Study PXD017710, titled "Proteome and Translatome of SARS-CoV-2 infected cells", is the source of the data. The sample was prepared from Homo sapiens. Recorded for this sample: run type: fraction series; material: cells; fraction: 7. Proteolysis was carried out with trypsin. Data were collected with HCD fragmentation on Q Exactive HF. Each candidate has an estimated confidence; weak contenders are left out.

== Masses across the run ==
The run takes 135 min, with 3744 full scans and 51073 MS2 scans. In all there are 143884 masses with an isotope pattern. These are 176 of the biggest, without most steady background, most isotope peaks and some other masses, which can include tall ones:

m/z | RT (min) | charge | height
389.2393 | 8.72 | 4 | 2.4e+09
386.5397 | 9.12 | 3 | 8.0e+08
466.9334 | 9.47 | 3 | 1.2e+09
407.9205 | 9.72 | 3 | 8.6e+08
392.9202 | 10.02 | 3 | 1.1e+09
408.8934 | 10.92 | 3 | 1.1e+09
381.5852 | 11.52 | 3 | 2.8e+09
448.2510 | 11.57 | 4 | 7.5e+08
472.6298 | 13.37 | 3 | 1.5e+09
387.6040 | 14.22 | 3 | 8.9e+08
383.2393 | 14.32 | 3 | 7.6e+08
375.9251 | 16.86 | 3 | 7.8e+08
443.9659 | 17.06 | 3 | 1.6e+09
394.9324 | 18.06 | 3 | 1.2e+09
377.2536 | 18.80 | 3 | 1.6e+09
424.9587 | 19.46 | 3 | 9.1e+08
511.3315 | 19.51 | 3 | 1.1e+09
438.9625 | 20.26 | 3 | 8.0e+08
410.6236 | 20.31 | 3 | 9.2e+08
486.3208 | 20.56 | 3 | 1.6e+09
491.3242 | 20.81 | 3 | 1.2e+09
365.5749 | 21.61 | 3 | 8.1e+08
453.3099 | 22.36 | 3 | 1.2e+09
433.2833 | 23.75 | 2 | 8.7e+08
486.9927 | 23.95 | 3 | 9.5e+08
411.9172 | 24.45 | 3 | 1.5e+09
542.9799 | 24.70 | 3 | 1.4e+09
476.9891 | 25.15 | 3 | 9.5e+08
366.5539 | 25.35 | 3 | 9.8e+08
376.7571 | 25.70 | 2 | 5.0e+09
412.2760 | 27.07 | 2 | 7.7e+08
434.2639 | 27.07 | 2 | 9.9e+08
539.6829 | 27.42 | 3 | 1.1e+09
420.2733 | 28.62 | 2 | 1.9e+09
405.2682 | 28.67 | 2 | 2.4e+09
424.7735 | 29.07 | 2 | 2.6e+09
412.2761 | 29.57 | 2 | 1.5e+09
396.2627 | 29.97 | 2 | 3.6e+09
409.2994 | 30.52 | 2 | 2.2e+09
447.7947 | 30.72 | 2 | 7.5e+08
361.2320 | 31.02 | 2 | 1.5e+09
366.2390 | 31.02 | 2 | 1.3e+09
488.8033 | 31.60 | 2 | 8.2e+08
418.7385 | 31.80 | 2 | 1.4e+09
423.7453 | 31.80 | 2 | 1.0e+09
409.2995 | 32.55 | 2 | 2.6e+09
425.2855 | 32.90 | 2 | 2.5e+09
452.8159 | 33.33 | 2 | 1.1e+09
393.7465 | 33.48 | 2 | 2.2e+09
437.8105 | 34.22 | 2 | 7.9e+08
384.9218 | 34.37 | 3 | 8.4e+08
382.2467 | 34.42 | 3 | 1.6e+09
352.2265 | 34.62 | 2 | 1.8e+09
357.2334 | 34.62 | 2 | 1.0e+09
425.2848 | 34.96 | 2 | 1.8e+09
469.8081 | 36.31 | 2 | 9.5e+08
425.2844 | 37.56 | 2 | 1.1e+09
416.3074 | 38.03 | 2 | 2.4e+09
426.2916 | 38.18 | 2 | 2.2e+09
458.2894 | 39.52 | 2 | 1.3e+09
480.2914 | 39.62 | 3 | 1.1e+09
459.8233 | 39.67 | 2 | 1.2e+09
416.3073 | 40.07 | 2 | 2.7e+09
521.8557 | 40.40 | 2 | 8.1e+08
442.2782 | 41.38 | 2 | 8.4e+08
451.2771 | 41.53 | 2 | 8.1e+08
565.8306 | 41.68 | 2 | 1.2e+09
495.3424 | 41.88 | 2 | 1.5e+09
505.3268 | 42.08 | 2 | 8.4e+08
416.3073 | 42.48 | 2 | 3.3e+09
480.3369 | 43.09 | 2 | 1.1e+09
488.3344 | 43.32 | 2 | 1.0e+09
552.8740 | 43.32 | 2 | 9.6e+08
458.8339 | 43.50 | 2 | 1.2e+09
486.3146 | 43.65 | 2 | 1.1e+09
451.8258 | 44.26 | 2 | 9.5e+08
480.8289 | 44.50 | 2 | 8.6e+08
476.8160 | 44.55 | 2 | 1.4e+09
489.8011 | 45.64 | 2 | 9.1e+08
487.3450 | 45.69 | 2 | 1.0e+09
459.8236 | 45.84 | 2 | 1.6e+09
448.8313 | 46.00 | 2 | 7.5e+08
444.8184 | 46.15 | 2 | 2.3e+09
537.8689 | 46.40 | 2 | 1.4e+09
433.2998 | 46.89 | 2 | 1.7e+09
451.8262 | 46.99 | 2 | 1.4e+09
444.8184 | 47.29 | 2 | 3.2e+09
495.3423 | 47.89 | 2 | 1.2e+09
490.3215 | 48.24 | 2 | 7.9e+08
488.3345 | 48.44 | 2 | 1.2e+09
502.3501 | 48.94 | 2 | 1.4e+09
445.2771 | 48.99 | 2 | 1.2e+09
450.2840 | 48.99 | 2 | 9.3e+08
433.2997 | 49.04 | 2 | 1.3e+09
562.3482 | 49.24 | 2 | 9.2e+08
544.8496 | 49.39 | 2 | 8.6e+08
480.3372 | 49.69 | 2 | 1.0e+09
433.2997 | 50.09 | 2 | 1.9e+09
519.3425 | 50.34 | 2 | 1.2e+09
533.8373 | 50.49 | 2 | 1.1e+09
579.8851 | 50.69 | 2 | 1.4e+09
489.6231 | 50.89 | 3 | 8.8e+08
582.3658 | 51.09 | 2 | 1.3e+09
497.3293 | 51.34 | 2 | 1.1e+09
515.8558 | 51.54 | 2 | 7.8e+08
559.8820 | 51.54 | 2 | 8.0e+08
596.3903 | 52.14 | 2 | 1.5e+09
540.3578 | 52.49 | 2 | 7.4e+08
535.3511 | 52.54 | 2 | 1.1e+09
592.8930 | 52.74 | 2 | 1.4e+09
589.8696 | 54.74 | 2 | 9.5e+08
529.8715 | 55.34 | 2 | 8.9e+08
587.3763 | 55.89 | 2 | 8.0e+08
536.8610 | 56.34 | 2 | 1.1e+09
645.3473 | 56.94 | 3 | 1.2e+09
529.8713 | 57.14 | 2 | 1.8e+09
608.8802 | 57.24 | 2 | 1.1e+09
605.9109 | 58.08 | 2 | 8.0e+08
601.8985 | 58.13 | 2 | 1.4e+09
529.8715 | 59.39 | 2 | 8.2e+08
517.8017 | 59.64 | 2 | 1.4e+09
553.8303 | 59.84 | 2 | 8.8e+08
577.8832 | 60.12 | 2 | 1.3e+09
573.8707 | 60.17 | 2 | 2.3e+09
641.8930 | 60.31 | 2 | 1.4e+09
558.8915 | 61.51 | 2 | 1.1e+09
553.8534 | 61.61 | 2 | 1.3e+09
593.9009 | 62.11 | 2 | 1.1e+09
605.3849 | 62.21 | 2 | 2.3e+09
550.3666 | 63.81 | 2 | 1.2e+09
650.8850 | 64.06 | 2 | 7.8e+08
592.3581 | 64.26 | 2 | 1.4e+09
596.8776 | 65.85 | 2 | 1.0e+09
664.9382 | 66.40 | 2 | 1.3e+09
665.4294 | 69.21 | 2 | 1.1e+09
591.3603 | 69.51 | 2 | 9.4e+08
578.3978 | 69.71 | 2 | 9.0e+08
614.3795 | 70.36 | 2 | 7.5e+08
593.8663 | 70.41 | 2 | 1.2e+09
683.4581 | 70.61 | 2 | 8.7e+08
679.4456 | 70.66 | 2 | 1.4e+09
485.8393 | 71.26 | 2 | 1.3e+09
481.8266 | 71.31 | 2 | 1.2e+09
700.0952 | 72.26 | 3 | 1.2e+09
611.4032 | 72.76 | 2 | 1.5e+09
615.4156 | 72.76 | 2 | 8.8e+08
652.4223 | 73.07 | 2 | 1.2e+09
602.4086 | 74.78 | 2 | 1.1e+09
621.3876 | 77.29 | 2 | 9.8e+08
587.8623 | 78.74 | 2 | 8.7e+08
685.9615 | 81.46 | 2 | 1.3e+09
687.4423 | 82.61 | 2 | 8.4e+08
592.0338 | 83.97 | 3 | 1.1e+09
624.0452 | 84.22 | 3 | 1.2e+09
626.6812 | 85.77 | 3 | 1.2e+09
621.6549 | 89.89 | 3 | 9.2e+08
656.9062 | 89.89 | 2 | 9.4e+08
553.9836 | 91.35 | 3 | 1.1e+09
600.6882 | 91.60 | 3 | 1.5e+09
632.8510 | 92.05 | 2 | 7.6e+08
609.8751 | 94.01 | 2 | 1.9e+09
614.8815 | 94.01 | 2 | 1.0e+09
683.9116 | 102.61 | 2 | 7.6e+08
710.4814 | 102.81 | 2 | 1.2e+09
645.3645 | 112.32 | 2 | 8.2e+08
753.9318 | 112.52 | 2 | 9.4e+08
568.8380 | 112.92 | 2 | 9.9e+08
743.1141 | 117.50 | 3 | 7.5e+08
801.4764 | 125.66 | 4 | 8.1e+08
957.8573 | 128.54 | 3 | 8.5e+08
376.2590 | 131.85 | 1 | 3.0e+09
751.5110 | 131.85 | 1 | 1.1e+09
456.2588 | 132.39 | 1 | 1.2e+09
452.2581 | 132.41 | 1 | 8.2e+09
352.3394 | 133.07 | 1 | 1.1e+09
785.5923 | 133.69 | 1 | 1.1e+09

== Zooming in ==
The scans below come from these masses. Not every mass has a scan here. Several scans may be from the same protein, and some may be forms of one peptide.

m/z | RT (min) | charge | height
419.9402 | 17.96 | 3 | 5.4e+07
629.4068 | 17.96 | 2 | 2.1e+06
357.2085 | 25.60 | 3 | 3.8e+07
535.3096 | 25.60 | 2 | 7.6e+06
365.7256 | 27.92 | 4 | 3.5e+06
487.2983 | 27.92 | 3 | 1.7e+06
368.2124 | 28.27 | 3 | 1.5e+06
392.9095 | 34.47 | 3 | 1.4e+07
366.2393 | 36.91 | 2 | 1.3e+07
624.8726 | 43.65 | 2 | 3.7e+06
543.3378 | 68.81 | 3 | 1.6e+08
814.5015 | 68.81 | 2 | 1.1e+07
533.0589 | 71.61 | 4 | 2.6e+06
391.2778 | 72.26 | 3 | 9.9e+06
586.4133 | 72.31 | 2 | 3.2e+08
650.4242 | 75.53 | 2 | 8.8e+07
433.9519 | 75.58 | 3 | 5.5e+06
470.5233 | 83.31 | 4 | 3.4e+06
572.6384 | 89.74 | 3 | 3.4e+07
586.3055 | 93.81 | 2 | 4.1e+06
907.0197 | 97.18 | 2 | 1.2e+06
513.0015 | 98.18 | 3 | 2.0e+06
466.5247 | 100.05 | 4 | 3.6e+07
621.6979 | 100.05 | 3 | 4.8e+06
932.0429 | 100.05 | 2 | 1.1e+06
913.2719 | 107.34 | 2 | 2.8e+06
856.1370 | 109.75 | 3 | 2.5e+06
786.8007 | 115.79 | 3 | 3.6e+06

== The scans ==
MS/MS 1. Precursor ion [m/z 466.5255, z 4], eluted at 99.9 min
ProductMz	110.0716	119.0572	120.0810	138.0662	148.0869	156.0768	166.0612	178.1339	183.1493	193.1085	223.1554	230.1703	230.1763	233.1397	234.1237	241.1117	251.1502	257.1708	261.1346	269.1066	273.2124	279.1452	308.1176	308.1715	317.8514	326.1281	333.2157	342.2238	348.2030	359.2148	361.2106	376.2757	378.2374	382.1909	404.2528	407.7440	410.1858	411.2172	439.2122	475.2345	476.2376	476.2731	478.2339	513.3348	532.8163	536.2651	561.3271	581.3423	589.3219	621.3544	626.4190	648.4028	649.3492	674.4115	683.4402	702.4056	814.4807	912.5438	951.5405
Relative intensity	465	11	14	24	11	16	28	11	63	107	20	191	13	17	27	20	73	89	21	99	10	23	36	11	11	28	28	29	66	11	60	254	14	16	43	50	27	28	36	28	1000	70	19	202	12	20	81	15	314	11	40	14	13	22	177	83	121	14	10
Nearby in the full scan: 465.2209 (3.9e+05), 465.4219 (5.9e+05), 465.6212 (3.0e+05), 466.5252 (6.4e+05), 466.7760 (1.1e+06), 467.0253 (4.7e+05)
Putative peptide: (+229.16)-MDLLPLHMGLHK(+229.16) [firm, 99%]
Matched peaks: 376.2757 y1 +K(+229.16); 513.3348 y2 +H; 257.1708 y2++; 626.4190 y3 +L; 683.4402 y4 +G; 342.2238 y4++; 814.4807 y5 +M; 407.7440 y5++; 951.5405 y6 +H; 476.2731 y6++; 317.8514 y6+++; 532.8163 y7++ +L; 581.3423 y8++ +P; 361.2106 b1 +(+229.16)-M; 476.2376 b2 +D; 589.3219 b3 +L; 702.4056 b4 +L; 912.5438 b6 +PL; 333.2157 a1; 561.3271 a3; 674.4115 a4; 223.1554 int. LH-CO; 241.1117 int. HM-CO; 251.1502 int. LH; 269.1066 int. HM; 308.1715 int. GLH; 326.1281 int. HMG; 348.2030 int. PLH; 382.1909 int. LHM; 439.2122 int. LHMG; 536.2651 int. PLHMG; 649.3492 int. PLHMGL; 110.0716 immonium H; 230.1703 tag ion

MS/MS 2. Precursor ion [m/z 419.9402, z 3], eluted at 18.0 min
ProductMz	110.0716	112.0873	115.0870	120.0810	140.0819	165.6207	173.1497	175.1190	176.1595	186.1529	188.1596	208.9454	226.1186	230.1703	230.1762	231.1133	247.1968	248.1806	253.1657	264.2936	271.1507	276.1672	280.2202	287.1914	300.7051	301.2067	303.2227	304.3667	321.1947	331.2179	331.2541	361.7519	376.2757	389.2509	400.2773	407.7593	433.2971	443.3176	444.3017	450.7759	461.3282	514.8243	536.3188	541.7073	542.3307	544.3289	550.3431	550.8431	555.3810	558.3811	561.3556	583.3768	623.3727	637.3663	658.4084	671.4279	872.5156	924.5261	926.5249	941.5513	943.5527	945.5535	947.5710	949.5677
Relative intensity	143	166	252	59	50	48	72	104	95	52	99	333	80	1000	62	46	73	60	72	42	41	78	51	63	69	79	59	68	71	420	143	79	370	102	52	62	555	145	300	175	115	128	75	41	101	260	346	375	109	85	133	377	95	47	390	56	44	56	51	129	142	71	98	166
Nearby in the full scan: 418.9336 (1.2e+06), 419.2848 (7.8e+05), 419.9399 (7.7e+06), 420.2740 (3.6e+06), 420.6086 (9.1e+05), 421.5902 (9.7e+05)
Putative peptide: (+229.16)-TLRPQGK(+229.16) [firm, 99%]
Matched peaks: 376.2757 y1 +K(+229.16); 433.2971 y2 +G; 561.3556 y3 +Q; 658.4084 y4 +P; 407.7593 y5++ +R; 331.2179 b1 +(+229.16)-T; 444.3017 b2 +L; 300.7051 b3++ +R; 544.3289 y3-NH3; 321.1947 y4-NH3++; 583.3768 b3-NH3; 303.2227 a1; 112.0873 immonium R-NH3; 230.1703 tag ion

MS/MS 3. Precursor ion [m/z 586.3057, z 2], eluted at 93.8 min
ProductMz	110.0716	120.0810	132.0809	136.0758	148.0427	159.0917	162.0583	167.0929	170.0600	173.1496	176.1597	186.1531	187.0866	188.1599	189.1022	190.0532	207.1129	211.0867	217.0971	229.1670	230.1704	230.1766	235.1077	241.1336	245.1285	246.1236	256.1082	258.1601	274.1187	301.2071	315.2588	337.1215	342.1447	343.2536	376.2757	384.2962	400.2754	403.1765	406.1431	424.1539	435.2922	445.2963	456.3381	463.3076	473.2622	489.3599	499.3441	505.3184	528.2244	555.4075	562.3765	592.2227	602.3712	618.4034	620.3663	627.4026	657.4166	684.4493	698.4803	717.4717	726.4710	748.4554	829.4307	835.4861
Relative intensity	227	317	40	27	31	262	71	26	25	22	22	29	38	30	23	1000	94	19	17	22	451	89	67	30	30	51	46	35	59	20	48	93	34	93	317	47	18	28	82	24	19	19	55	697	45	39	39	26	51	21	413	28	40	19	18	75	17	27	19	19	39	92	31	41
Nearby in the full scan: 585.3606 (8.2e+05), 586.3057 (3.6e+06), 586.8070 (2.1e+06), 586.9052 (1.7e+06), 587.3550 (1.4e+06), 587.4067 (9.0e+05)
Putative peptide: (+42.01)-M(+15.99)FSWVSK(+229.16) [firm, 99%]
Matched peaks: 376.2757 y1 +K(+229.16); 463.3076 y2 +S; 562.3765 y3 +V; 748.4554 y4 +W; 835.4861 y5 +S; 190.0532 b1 +(+42.01)-M(+15.99); 337.1215 b2 +F; 424.1539 b3 +S; 445.2963 y2-H2O; 406.1431 b3-H2O; 592.2227 b4-H2O; 162.0583 a1; 207.1129 int. FS-CO; 217.0971 int. FS-H2O; 235.1077 int. FS; 246.1236 int. SW-CO; 256.1082 int. SW-H2O; 274.1187 int. SW; 120.0810 immonium F; 159.0917 immonium W; 230.1704 tag ion

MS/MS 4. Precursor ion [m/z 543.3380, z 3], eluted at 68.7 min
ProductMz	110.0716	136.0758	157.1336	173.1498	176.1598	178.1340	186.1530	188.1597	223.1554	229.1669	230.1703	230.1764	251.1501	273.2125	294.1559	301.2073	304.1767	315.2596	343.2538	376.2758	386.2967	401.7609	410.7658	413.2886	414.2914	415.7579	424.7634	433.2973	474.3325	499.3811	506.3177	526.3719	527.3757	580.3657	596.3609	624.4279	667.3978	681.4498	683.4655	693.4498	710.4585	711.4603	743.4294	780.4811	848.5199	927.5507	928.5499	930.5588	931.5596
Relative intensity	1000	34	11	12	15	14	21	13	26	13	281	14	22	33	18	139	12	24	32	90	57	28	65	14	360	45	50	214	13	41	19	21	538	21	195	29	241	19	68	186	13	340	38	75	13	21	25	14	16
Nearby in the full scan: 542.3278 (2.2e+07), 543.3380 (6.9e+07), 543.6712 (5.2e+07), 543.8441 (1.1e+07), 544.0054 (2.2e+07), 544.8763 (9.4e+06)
Putative peptide: (+229.16)-AIIPSHLAYGK(+229.16) [firm, 99%]
Matched peaks: 376.2758 y1 +K(+229.16); 433.2973 y2 +G; 596.3609 y3 +Y; 667.3978 y4 +A; 780.4811 y5 +L; 301.2073 b1 +(+229.16)-A; 414.2914 b2 +I; 527.3757 b3 +I; 624.4279 b4 +P; 711.4603 b5 +S; 848.5199 b6 +H; 424.7634 b6++; 693.4498 b5-H2O; 415.7579 b6-H2O++; 273.2125 a1; 386.2967 a2; 499.3811 a3; 683.4655 a5; 223.1554 int. HL-CO; 251.1501 int. HL; 110.0716 immonium H; 136.0758 immonium Y; 230.1703 tag ion

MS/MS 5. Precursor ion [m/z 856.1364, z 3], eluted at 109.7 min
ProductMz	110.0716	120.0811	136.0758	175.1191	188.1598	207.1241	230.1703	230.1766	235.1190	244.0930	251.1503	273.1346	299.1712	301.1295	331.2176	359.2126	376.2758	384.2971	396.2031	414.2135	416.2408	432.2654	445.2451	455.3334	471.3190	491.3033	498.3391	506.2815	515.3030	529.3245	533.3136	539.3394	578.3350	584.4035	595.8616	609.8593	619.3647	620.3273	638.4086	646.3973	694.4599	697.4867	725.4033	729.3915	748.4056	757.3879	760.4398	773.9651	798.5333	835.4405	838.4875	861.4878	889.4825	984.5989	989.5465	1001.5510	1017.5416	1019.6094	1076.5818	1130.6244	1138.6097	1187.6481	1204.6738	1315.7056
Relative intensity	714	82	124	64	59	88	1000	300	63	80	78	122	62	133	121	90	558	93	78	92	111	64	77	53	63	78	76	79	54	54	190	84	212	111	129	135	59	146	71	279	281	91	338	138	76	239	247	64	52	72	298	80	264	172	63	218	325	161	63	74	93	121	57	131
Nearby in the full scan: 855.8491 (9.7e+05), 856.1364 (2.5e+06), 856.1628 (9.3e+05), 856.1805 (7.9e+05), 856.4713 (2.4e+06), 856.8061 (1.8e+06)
Putative peptide: (+229.16)-TTTLNEQLGQIHYIFSDK(+229.16) [firm, 99%]
Matched peaks: 376.2758 y1 +K(+229.16); 491.3033 y2 +D; 578.3350 y3 +S; 725.4033 y4 +F; 838.4875 y5 +I; 1001.5510 y6 +Y; 1138.6097 y7 +H; 331.2176 b1 +(+229.16)-T; 432.2654 b2 +T; 533.3136 b3 +T; 646.3973 b4 +L; 760.4398 b5 +N; 889.4825 b6 +E; 1017.5416 b7 +Q; 1130.6244 b8 +L; 1187.6481 b9 +G; 1315.7056 b10 +Q; 515.3030 b3-H2O; 861.4878 a6; 989.5465 a7; 244.0930 int. NE; 251.1503 int. IH; 273.1346 int. HY-CO; 299.1712 int. QLG; 301.1295 int. HY; 414.2135 int. IHY; 110.0716 immonium H; 120.0811 immonium F; 136.0758 immonium Y; 230.1703 tag ion

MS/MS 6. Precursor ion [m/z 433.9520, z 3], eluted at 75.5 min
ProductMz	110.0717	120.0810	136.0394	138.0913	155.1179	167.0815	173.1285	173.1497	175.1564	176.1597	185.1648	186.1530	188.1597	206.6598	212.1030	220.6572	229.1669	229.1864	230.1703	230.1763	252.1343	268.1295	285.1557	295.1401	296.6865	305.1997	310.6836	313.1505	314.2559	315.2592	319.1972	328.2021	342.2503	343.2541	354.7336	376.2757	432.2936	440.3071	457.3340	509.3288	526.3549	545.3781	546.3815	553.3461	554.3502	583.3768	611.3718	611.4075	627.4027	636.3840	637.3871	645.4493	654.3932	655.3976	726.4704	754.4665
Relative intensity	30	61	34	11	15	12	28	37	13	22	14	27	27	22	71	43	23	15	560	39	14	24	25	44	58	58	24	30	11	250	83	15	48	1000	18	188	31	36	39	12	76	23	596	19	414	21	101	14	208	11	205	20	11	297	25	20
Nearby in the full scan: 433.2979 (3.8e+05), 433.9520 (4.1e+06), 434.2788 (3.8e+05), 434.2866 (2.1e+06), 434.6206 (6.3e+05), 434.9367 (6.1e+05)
Putative peptide: (+229.16)-LPNTVLGK(+229.16) [firm, 99%]
Matched peaks: 376.2757 y1 +K(+229.16); 546.3815 y3 +LG; 645.4493 y4 +V; 343.2541 b1 +(+229.16)-L; 440.3071 b2 +P; 554.3502 b3 +N; 655.3976 b4 +T; 754.4665 b5 +V; 637.3871 b4-H2O; 315.2592 a1; 526.3549 a3; 627.4027 a4; 726.4704 a5; 212.1030 int. PN; 295.1401 int. PNT-H2O; 313.1505 int. PNT; 230.1703 tag ion

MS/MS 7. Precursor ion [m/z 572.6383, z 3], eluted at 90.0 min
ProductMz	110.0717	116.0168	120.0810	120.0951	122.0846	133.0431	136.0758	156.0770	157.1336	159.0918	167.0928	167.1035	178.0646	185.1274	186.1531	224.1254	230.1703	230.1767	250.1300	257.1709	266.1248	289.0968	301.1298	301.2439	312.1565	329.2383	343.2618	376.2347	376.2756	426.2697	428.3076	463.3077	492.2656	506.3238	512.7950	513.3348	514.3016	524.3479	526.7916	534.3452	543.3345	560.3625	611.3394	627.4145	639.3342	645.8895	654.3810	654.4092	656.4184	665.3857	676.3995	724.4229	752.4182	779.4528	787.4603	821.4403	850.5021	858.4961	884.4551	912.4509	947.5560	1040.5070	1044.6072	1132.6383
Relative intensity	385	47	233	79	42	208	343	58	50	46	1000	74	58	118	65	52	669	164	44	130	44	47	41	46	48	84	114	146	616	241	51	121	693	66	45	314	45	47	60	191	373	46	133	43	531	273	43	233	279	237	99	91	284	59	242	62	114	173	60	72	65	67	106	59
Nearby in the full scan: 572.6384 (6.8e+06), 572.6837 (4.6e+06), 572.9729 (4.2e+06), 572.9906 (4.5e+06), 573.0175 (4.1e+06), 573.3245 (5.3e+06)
Putative peptide: no reliable match

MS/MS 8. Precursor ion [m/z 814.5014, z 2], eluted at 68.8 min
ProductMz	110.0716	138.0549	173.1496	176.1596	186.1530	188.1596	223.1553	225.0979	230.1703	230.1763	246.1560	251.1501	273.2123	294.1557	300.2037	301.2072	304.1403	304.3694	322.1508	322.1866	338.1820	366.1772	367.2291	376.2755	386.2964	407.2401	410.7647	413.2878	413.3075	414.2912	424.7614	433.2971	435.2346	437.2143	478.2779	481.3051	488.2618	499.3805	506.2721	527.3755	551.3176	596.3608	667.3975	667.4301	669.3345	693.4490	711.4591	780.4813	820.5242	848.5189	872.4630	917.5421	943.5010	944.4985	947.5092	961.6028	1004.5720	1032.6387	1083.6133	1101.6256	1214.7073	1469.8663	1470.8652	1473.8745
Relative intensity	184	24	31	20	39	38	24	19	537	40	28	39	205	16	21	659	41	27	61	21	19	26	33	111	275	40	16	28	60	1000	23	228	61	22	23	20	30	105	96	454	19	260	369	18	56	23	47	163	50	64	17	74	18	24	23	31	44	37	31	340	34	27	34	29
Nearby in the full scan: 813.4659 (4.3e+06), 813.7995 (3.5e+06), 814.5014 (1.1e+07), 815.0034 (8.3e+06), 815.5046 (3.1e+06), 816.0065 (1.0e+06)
Same neutral mass as scan 4, in a different charge state and at about the same time. Recurring here: that scan's b5, b6, b6++, y1, y2, y3, y4 and y5.
Putative peptide: (+229.16)-AIIPSHLAYGK(+229.16) [firm, 99%]
Matched peaks: 376.2755 y1 +K(+229.16); 433.2971 y2 +G; 596.3608 y3 +Y; 667.3975 y4 +A; 780.4813 y5 +L; 917.5421 y6 +H; 1004.5720 y7 +S; 1101.6256 y8 +P; 551.3176 y8++; 1214.7073 y9 +I; 301.2072 b1 +(+229.16)-A; 414.2912 b2 +I; 527.3755 b3 +I; 711.4591 b5 +PS; 848.5189 b6 +H; 424.7614 b6++; 961.6028 b7 +L; 481.3051 b7++; 1032.6387 b8 +A; 1083.6133 y8-H2O; 693.4490 b5-H2O; 273.2123 a1; 386.2964 a2; 499.3805 a3; 820.5242 a6; 223.1553 int. HL-CO; 225.0979 int. SH; 251.1501 int. HL; 304.1403 int. PSH-H2O; 322.1508 int. PSH; 322.1866 int. HLA; 338.1820 int. SHL; 435.2346 int. IPSH; 506.2721 int. PSHLA; 669.3345 int. PSHLAY; 110.0716 immonium H; 230.1703 tag ion

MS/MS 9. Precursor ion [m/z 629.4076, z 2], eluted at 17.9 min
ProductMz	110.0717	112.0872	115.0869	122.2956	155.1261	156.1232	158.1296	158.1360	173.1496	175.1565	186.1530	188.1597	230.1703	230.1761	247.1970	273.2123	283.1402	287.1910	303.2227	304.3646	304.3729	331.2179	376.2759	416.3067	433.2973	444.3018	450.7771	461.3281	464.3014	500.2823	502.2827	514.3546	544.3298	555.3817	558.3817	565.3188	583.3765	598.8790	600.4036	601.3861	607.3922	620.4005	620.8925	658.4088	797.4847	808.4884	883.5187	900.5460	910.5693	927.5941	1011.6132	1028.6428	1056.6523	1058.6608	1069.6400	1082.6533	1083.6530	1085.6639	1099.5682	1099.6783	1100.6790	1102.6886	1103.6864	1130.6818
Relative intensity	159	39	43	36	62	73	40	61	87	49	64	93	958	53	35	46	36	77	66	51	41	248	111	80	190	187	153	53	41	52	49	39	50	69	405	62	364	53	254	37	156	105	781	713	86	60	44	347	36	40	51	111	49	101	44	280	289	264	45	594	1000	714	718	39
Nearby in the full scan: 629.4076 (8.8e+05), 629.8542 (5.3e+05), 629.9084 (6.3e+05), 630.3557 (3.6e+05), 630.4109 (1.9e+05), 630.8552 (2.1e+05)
Same neutral mass as scan 2, in a different charge state and at about the same time. The peaks in common include scan 2's b1, b2, y1, y2 and y4.
Putative peptide: (+229.16)-TLRPQGK(+229.16) [good, 95%]
Matched peaks: 376.2759 y1 +K(+229.16); 433.2973 y2 +G; 658.4088 y4 +PQ; 927.5941 y6 +LR; 464.3014 y6++; 331.2179 b1 +(+229.16)-T; 444.3018 b2 +L; 600.4036 b3 +R; 544.3298 y3-NH3; 797.4847 y5-NH3; 910.5693 y6-NH3; 583.3765 b3-NH3; 808.4884 b5-NH3; 303.2227 a1; 416.3067 a2; 620.4005 prec-H2O++; 620.8925 prec-NH3++; 283.1402 int. PQG; 112.0872 immonium R-NH3; 230.1703 tag ion

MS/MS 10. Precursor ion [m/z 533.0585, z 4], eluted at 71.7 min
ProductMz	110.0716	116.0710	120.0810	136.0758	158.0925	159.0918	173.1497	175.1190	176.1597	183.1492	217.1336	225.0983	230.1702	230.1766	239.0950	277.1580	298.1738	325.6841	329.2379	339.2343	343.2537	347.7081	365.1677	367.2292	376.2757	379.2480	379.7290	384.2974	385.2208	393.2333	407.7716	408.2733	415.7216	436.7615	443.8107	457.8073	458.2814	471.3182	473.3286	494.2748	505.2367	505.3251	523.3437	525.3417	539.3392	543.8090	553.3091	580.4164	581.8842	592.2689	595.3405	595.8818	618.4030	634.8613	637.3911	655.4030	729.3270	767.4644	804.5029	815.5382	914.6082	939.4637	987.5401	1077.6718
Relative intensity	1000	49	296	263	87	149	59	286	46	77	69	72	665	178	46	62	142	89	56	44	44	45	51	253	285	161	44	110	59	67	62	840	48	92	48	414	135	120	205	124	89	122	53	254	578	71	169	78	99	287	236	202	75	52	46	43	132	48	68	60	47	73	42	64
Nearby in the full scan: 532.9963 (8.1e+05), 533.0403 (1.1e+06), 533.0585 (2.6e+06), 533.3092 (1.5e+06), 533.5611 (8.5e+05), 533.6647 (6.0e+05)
Putative peptide: (+229.16)-K(+229.16)IDVYLPLHSSQDR [firm, 99%]
Matched peaks: 175.1190 y1 +R; 505.2367 y4 +SQD; 592.2689 y5 +S; 729.3270 y6 +H; 365.1677 y6++; 939.4637 y8 +PL; 815.5382 b3 +(+229.16)-K(+229.16)ID; 408.2733 b3++; 914.6082 b4 +V; 457.8073 b4++; 1077.6718 b5 +Y; 539.3392 b5++; 595.8818 b6++ +L; 158.0925 y1-NH3; 225.0983 int. HS; 110.0716 immonium H; 136.0758 immonium Y; 230.1702 tag ion

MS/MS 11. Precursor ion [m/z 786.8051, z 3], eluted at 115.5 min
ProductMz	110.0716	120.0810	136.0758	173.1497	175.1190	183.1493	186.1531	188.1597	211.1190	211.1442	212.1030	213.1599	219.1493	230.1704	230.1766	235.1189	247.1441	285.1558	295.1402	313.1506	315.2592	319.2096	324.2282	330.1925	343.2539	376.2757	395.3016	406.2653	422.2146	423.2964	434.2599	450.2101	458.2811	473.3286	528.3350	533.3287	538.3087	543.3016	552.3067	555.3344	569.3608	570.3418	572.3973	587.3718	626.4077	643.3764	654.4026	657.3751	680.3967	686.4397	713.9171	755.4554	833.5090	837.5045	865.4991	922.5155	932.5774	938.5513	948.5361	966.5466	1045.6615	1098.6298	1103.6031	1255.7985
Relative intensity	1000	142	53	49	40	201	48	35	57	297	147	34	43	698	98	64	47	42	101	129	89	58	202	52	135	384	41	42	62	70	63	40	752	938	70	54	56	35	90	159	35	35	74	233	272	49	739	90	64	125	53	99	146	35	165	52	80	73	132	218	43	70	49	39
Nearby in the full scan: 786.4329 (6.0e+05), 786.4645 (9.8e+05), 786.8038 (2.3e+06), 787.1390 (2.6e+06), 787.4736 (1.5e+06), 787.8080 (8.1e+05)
Putative peptide: (+229.16)-IDPVPNTHPLLVFVNPK(+229.16) [firm, 99%]
Matched peaks: 376.2757 y1 +K(+229.16); 473.3286 y2 +P; 587.3718 y3 +N; 686.4397 y4 +V; 833.5090 y5 +F; 932.5774 y6 +V; 1045.6615 y7 +L; 1255.7985 y9 +PL; 343.2539 b1 +(+229.16)-I; 458.2811 b2 +D; 555.3344 b3 +P; 654.4026 b4 +V; 865.4991 b6 +PN; 966.5466 b7 +T; 1103.6031 b8 +H; 552.3067 b8++; 657.3751 b10++ +PL; 713.9171 b11++ +L; 569.3608 y3-H2O; 570.3418 y3-NH3; 948.5361 b7-H2O; 543.3016 b8-H2O++; 315.2592 a1; 626.4077 a4; 837.5045 a6; 938.5513 a7; 183.1493 int. PL-CO; 211.1442 int. PL; 212.1030 int. PN; 213.1599 int. LV; 219.1493 int. VF-CO; 235.1189 int. HP; 247.1441 int. VF; 295.1402 int. PNT-H2O; 313.1506 int. PNT; 324.2282 int. PLL; 423.2964 int. PLLV; 450.2101 int. PNTH; 110.0716 immonium H; 120.0810 immonium F; 230.1704 tag ion

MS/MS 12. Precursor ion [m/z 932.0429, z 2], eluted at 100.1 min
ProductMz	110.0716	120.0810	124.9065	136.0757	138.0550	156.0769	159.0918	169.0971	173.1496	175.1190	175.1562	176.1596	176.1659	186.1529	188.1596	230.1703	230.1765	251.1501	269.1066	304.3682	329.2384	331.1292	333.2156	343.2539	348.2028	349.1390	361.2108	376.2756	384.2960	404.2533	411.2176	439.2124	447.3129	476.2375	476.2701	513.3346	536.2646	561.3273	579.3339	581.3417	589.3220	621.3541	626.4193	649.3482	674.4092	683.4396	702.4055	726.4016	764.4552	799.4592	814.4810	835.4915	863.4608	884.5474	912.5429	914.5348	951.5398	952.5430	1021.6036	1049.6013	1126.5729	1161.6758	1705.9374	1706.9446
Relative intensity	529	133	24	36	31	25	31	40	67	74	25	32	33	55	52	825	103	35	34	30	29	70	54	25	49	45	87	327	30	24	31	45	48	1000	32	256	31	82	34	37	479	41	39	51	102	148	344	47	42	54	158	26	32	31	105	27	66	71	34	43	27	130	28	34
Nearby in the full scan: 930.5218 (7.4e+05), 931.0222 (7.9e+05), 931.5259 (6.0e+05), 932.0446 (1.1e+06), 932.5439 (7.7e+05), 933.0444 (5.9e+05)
The same neutral mass as scan 1, in a different charge state and at about the same time. Shared peaks include scan 1's y1, y2, y3, y4, y5, y6, y6++ and y8++.
Putative peptide: (+229.16)-MDLLPLHMGLHK(+229.16) [firm, 99%]
Matched peaks: 376.2756 y1 +K(+229.16); 513.3346 y2 +H; 626.4193 y3 +L; 683.4396 y4 +G; 814.4810 y5 +M; 951.5398 y6 +H; 476.2701 y6++; 1161.6758 y8 +PL; 581.3417 y8++; 361.2108 b1 +(+229.16)-M; 476.2375 b2 +D; 589.3220 b3 +L; 702.4055 b4 +L; 799.4592 b5 +P; 912.5429 b6 +L; 1049.6013 b7 +H; 333.2156 a1; 561.3273 a3; 674.4092 a4; 884.5474 a6; 1021.6036 a7; 251.1501 int. LH; 269.1066 int. HM; 348.2028 int. PLH; 439.2124 int. LHMG; 536.2646 int. PLHMG; 649.3482 int. PLHMGL; 110.0716 immonium H; 230.1703 tag ion; 952.5430 y6 isotope

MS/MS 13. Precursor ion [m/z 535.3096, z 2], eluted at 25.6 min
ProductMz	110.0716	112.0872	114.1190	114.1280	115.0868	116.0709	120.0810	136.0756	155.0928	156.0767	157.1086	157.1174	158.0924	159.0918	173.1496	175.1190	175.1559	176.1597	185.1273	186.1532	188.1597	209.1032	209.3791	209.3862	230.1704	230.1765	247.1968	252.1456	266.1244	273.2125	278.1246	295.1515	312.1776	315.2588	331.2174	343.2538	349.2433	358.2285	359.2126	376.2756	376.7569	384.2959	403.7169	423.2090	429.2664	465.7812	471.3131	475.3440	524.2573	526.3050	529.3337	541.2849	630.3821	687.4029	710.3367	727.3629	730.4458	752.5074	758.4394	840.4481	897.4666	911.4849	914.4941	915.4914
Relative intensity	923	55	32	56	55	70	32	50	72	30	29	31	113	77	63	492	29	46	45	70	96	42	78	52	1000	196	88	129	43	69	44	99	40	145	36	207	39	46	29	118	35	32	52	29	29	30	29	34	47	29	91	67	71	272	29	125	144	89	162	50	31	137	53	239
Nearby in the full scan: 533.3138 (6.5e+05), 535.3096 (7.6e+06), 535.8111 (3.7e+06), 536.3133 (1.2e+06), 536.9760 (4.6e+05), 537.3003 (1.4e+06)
Putative peptide: (+229.16)-LWTGAHR [firm, 99%]
Matched peaks: 175.1190 y1 +R; 312.1776 y2 +H; 541.2849 y5 +TGA; 727.3629 y6 +W; 343.2538 b1 +(+229.16)-L; 529.3337 b2 +W; 630.3821 b3 +T; 687.4029 b4 +G; 758.4394 b5 +A; 157.1086 y1-H2O; 158.0924 y1-NH3; 295.1515 y2-NH3; 423.2090 y4-NH3; 524.2573 y5-NH3; 710.3367 y6-NH3; 315.2588 a1; 730.4458 a5; 526.3050 prec-H2O++; 209.1032 int. AH; 266.1244 int. GAH; 110.0716 immonium H; 112.0872 immonium R-NH3; 159.0918 immonium W; 230.1704 tag ion

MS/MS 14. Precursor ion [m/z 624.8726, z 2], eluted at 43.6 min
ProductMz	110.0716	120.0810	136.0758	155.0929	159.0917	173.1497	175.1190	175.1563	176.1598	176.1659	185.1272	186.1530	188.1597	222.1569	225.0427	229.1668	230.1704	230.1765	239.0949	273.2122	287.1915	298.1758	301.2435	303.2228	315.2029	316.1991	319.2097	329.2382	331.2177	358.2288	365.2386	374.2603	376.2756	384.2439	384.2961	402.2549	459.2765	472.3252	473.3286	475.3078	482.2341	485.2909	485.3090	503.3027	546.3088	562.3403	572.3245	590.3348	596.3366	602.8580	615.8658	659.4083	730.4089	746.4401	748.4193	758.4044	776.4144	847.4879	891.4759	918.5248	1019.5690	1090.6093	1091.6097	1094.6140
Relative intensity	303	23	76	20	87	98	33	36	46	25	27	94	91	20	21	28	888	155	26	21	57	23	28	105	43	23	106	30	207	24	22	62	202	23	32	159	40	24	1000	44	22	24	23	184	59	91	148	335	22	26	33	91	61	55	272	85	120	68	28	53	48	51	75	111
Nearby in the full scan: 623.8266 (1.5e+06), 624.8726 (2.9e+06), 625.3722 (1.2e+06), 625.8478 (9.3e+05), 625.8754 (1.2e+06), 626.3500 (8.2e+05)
Putative peptide: (+229.16)-TATSWPK(+229.16) [firm, 99%]
Matched peaks: 376.2756 y1 +K(+229.16); 473.3286 y2 +P; 659.4083 y3 +W; 746.4401 y4 +S; 847.4879 y5 +T; 918.5248 y6 +A; 331.2177 b1 +(+229.16)-T; 402.2549 b2 +A; 503.3027 b3 +T; 590.3348 b4 +S; 776.4144 b5 +W; 384.2439 b2-H2O; 485.2909 b3-H2O; 572.3245 b4-H2O; 758.4044 b5-H2O; 303.2228 a1; 374.2603 a2; 475.3078 a3; 562.3403 a4; 748.4193 a5; 615.8658 prec-H2O++; 159.0917 immonium W; 230.1704 tag ion

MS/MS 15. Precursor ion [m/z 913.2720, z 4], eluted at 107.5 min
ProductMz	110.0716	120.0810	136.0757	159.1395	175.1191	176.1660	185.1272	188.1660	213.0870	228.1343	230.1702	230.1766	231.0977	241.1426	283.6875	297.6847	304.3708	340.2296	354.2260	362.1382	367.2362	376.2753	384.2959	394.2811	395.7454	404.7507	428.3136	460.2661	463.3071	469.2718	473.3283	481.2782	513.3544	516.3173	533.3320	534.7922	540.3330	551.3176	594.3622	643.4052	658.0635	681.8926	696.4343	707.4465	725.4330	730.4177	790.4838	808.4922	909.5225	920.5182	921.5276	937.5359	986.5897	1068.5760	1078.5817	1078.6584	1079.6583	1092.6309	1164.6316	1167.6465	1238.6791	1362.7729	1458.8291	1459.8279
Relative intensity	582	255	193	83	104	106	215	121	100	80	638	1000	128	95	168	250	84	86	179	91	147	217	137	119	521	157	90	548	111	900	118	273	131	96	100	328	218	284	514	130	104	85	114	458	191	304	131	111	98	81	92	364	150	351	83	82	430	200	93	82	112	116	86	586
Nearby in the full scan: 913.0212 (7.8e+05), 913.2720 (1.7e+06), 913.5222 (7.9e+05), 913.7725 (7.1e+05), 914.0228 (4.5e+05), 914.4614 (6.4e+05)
Putative peptide: no confident match

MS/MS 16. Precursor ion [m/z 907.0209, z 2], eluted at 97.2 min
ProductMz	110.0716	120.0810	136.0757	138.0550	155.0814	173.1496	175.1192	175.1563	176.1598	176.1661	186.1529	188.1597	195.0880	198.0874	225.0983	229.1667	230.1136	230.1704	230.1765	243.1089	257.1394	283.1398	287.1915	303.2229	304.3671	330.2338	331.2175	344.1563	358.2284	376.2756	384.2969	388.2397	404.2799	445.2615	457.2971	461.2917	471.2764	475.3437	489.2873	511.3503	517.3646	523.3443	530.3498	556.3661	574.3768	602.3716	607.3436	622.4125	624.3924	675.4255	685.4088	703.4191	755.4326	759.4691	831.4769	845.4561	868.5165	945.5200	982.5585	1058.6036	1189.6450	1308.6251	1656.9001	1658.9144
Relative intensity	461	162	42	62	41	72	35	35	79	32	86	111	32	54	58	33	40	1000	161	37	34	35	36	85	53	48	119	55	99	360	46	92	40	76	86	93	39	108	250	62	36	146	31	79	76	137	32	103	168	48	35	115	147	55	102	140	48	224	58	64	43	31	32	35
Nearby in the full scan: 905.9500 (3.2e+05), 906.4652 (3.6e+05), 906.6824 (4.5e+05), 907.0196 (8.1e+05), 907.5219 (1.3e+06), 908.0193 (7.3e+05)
Putative peptide: (+229.16)-TGTLTQNIMTFK(+229.16) [firm, 99%]
Matched peaks: 376.2756 y1 +K(+229.16); 523.3443 y2 +F; 624.3924 y3 +T; 755.4326 y4 +M; 868.5165 y5 +I; 982.5585 y6 +N; 331.2175 b1 +(+229.16)-T; 388.2397 b2 +G; 489.2873 b3 +T; 602.3716 b4 +L; 703.4191 b5 +T; 831.4769 b6 +Q; 945.5200 b7 +N; 1058.6036 b8 +I; 1189.6450 b9 +M; 471.2764 b3-H2O; 685.4088 b5-H2O; 303.2229 a1; 461.2917 a3; 574.3768 a4; 675.4255 a5; 344.1563 int. TQN; 120.0810 immonium F; 230.1704 tag ion

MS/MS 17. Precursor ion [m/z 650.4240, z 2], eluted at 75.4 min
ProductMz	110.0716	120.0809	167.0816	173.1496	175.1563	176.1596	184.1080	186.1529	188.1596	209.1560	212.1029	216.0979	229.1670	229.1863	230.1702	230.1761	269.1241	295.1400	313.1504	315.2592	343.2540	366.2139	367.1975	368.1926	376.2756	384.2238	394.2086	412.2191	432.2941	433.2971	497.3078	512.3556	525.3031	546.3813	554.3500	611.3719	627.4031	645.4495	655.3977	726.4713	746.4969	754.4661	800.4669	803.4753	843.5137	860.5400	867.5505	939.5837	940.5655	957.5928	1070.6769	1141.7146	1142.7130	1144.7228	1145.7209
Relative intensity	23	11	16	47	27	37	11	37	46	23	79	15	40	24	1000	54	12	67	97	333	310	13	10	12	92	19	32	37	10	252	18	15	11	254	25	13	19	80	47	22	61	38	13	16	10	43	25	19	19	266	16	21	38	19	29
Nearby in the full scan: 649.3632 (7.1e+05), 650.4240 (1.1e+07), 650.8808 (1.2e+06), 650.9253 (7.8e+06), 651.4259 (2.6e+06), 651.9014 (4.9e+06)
The same neutral mass as scan 6, at another charge and at about the same time. Recurring here: scan 6's b1, b3, b4, b5, y1, y3 and y4.
Putative peptide: (+229.16)-LPNTVLGK(+229.16) [firm, 99%]
Matched peaks: 376.2756 y1 +K(+229.16); 433.2971 y2 +G; 546.3813 y3 +L; 645.4495 y4 +V; 746.4969 y5 +T; 860.5400 y6 +N; 957.5928 y7 +P; 343.2540 b1 +(+229.16)-L; 554.3500 b3 +PN; 655.3977 b4 +T; 754.4661 b5 +V; 867.5505 b6 +L; 843.5137 y6-NH3; 939.5837 y7-H2O; 940.5655 y7-NH3; 315.2592 a1; 627.4031 a4; 726.4713 a5; 184.1080 int. PN-CO; 212.1029 int. PN; 216.0979 int. NT; 295.1400 int. PNT-H2O; 313.1504 int. PNT; 412.2191 int. PNTV; 525.3031 int. PNTVL; 230.1702 tag ion

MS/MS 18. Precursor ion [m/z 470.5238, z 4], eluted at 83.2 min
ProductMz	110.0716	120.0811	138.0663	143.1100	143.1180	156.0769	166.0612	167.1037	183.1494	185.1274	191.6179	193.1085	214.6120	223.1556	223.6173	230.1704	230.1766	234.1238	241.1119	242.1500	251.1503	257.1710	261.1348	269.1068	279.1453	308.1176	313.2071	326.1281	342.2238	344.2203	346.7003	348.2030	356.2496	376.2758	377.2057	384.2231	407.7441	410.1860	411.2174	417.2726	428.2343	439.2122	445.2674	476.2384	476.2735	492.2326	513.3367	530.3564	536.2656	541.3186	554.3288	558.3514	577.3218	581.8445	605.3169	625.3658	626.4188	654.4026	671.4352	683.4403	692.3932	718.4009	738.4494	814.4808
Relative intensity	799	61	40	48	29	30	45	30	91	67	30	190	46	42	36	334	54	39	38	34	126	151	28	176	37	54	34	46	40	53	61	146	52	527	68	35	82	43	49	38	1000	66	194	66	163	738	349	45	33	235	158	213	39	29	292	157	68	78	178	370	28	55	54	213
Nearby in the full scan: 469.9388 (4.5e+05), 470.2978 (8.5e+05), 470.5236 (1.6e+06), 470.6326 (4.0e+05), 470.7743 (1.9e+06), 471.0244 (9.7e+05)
Compared with scan 1, the neutral mass is about 15.99 Da heavier. The peaks in common include that scan's y2, y2++, y3, y4, y4++, y5, y5++ and y6++. Moved by the same mass: that scan's b1 to 377.2057, b2 to 492.2326, b3 to 605.3169, b4 to 718.4009.
Putative peptide: (+229.16)-M(+15.99)DLLPLHMGLHK(+229.16) [firm, 99%]
Matched peaks: 376.2758 y1 +K(+229.16); 513.3367 y2 +H; 257.1710 y2++; 626.4188 y3 +L; 683.4403 y4 +G; 342.2238 y4++; 814.4808 y5 +M; 407.7441 y5++; 476.2735 y6++ +H; 377.2057 b1 +(+229.16)-M(+15.99); 492.2326 b2 +D; 605.3169 b3 +L; 718.4009 b4 +L; 428.2343 b2-CH4SO; 541.3186 b3-CH4SO; 654.4026 b4-CH4SO; 577.3218 a3; 223.1556 int. LH-CO; 241.1119 int. HM-CO; 251.1503 int. LH; 269.1068 int. HM; 326.1281 int. HMG; 348.2030 int. PLH; 439.2122 int. LHMG; 536.2656 int. PLHMG; 110.0716 immonium H; 230.1704 tag ion

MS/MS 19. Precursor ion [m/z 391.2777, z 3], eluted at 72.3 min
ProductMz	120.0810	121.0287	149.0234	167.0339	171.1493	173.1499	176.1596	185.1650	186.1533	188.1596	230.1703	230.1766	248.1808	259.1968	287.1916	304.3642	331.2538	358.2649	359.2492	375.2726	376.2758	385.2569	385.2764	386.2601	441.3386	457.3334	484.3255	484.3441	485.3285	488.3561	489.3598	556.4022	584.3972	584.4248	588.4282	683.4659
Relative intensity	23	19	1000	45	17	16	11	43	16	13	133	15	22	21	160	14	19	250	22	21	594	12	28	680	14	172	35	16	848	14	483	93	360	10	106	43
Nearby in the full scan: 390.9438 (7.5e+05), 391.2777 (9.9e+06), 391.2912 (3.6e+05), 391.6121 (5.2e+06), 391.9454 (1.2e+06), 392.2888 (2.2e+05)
Putative peptide: (+229.16)-GVVVVIK(+229.16) [firm, 99%]
Matched peaks: 376.2758 y1 +K(+229.16); 489.3598 y2 +I; 588.4282 y3 +V; 287.1916 b1 +(+229.16)-G; 386.2601 b2 +V; 485.3285 b3 +V; 584.3972 b4 +V; 683.4659 b5 +V; 359.2492 y1-NH3; 259.1968 a1; 358.2649 a2; 457.3334 a3; 556.4022 a4; 385.2764 prec-H2O+++; 230.1703 tag ion

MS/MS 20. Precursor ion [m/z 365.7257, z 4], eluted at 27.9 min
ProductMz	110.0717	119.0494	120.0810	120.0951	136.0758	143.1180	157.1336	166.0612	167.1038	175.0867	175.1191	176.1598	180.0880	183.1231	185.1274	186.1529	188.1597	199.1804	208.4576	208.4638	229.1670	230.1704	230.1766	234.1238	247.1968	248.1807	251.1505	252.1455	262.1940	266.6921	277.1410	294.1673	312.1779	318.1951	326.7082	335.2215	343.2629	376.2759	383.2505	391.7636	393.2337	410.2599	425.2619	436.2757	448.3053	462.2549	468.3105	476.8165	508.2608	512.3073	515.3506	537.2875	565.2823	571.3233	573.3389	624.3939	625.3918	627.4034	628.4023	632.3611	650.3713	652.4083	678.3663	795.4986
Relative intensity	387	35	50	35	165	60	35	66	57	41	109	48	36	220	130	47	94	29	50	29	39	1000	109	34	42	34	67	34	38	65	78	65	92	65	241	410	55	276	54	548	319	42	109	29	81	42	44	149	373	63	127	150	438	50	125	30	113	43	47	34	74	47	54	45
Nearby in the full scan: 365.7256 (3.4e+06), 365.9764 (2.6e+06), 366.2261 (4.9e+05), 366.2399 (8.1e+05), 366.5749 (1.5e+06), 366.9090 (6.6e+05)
Putative peptide: (+229.16)-YN(+0.98)GLIHRK(+229.16) [firm, 99%]
Matched peaks: 376.2759 y1 +K(+229.16); 266.6921 y2++ +R; 335.2215 y3++ +H; 391.7636 y4++ +I; 448.3053 y5++ +L; 476.8165 y6++ +G; 393.2337 b1 +(+229.16)-Y; 508.2608 b2 +N(+0.98); 565.2823 b3 +G; 678.3663 b4 +L; 515.3506 y2-NH3; 652.4083 y3-NH3; 326.7082 y3-NH3++; 383.2505 y4-NH3++; 537.2875 a3; 650.3713 a4; 251.1505 int. IH; 294.1673 int. HR; 110.0717 immonium H; 136.0758 immonium Y; 230.1704 tag ion

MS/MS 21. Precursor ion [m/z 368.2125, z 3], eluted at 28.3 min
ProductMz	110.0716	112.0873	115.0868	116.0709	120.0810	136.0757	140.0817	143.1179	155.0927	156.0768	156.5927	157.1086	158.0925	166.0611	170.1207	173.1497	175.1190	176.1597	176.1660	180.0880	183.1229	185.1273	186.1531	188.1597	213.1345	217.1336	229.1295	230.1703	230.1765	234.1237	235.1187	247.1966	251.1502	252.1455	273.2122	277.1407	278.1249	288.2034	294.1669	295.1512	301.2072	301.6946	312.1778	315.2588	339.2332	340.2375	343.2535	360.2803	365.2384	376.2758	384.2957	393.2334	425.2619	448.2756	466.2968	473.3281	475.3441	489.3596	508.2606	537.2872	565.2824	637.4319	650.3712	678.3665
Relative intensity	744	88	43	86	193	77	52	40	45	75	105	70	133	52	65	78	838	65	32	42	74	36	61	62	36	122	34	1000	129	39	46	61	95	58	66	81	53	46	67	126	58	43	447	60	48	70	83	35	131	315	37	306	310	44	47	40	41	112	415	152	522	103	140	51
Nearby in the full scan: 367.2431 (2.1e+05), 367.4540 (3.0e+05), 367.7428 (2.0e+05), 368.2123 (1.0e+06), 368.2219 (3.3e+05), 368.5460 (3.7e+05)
Relative to scan 20, the neutral mass is about 357.26 Da lighter. Recurring here: that scan's b1, b2, b3 and b4. Shifted by that mass, divided by the ion's charge: that scan's y3++ to 156.5927 (y2++ here), y4++ to 213.1345 (y3++ here).
Putative peptide: (+229.16)-YN(+0.98)GLIHR [firm, 99%]
Matched peaks: 175.1190 y1 +R; 312.1778 y2 +H; 156.5927 y2++; 425.2619 y3 +I; 213.1345 y3++; 393.2334 b1 +(+229.16)-Y; 508.2606 b2 +N(+0.98); 565.2824 b3 +G; 678.3665 b4 +L; 157.1086 y1-H2O; 158.0925 y1-NH3; 294.1669 y2-H2O; 295.1512 y2-NH3; 365.2384 a1; 537.2872 a3; 650.3712 a4; 251.1502 int. IH; 110.0716 immonium H; 112.0873 immonium R-NH3; 136.0757 immonium Y; 230.1703 tag ion

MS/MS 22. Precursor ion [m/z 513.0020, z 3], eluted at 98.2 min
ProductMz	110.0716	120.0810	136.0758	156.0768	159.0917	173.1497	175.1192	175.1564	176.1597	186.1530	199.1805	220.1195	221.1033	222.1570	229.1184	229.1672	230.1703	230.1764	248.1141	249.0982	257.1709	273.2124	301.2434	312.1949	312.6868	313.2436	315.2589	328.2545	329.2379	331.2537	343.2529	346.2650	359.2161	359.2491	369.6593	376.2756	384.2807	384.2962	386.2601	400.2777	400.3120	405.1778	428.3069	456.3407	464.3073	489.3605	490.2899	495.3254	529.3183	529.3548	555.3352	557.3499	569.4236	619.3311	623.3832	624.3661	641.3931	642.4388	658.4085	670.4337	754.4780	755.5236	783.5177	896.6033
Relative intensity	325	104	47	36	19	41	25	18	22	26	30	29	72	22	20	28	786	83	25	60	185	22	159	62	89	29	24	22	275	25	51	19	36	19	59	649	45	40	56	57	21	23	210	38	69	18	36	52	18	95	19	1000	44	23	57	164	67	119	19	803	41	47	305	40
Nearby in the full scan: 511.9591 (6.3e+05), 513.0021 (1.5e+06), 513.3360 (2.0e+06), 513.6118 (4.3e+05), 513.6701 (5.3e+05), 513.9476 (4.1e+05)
Putative peptide: (+229.16)-VVELLLQHK(+229.16) [firm, 99%]
Matched peaks: 376.2756 y1 +K(+229.16); 257.1709 y2++ +H; 641.3931 y3 +Q; 754.4780 y4 +L; 329.2379 b1 +(+229.16)-V; 428.3069 b2 +V; 557.3499 b3 +E; 670.4337 b4 +L; 783.5177 b5 +L; 896.6033 b6 +L; 359.2491 y1-NH3; 495.3254 y2-H2O; 623.3832 y3-H2O; 624.3661 y3-NH3; 312.6868 y3-NH3++; 301.2434 a1; 400.3120 a2; 529.3548 a3; 642.4388 a4; 755.5236 a5; 229.1184 int. VE; 110.0716 immonium H; 230.1703 tag ion

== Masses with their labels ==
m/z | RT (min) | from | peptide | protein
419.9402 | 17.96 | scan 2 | (+229.16)-TLRPQGK(+229.16) | LMF2
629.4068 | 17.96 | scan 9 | (+229.16)-TLRPQGK(+229.16) | LMF2
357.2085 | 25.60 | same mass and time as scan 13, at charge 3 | (+229.16)-LWTGAHR | LMF2
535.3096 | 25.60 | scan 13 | (+229.16)-LWTGAHR | LMF2
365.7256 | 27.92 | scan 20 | (+229.16)-YN(+0.98)GLIHRK(+229.16) | RPL28
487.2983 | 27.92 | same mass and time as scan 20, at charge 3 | (+229.16)-YN(+0.98)GLIHRK(+229.16) | RPL28
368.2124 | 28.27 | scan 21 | (+229.16)-YN(+0.98)GLIHR | RPL28
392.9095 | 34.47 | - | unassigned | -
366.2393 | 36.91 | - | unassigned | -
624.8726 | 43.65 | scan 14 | (+229.16)-TATSWPK(+229.16) | LMF2
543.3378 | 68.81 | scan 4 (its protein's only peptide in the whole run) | (+229.16)-AIIPSHLAYGK(+229.16) | FKBP11 (rests on one peptide)
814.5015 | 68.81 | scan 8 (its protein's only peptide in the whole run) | (+229.16)-AIIPSHLAYGK(+229.16) | FKBP11 (rests on one peptide)
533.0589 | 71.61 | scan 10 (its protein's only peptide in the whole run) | (+229.16)-K(+229.16)IDVYLPLHSSQDR | MAPKAP1 (rests on one peptide)
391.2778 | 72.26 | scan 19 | (+229.16)-GVVVVIK(+229.16) | RPL28
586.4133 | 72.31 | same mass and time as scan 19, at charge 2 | (+229.16)-GVVVVIK(+229.16) | RPL28
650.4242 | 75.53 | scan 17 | (+229.16)-LPNTVLGK(+229.16) | EHD1
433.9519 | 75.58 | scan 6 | (+229.16)-LPNTVLGK(+229.16) | EHD1
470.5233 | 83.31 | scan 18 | (+229.16)-M(+15.99)DLLPLHMGLHK(+229.16) | TGM2
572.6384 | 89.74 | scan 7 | unassigned | -
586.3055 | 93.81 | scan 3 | (+42.01)-M(+15.99)FSWVSK(+229.16) | EHD1
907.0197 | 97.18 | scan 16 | (+229.16)-TGTLTQNIMTFK(+229.16) | ATP8B1 (or a close relative)
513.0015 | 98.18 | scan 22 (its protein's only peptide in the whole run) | (+229.16)-VVELLLQHK(+229.16) | BARD1 (rests on one peptide)
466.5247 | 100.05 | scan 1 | (+229.16)-MDLLPLHMGLHK(+229.16) | TGM2
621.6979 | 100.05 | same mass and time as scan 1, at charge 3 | (+229.16)-MDLLPLHMGLHK(+229.16) | TGM2
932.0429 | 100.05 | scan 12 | (+229.16)-MDLLPLHMGLHK(+229.16) | TGM2
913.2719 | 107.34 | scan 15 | unassigned | -
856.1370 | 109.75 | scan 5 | (+229.16)-TTTLNEQLGQIHYIFSDK(+229.16) | ATP8B1
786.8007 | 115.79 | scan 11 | (+229.16)-IDPVPNTHPLLVFVNPK(+229.16) | DGKA

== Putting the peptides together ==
- Scans 2, 9, 13 and 14: 3 peptides of Lipase maturation factor 2 (LMF2, Q9BU23). These scans cover residues 45-51, 303-309 and 432-438 of its 707 residues.
- Scans 3, 6 and 17: 2 peptides of EH domain-containing protein 1 (EHD1, Q9H4M9). These scans cover residues 1-7 and 476-483 of its 534 residues.
- Scans 5 and 16: 2 peptides of Phospholipid-transporting ATPase IC (ATP8B1, O43520). These scans cover residues 438-467 of its 1251 residues. 1 of the peptides could also come from a close relative.
- Scans 19, 20 and 21: 3 peptides of Large ribosomal subunit protein eL28 (RPL28, P46779). These scans cover residues 40-47 and 59-65 of its 137 residues.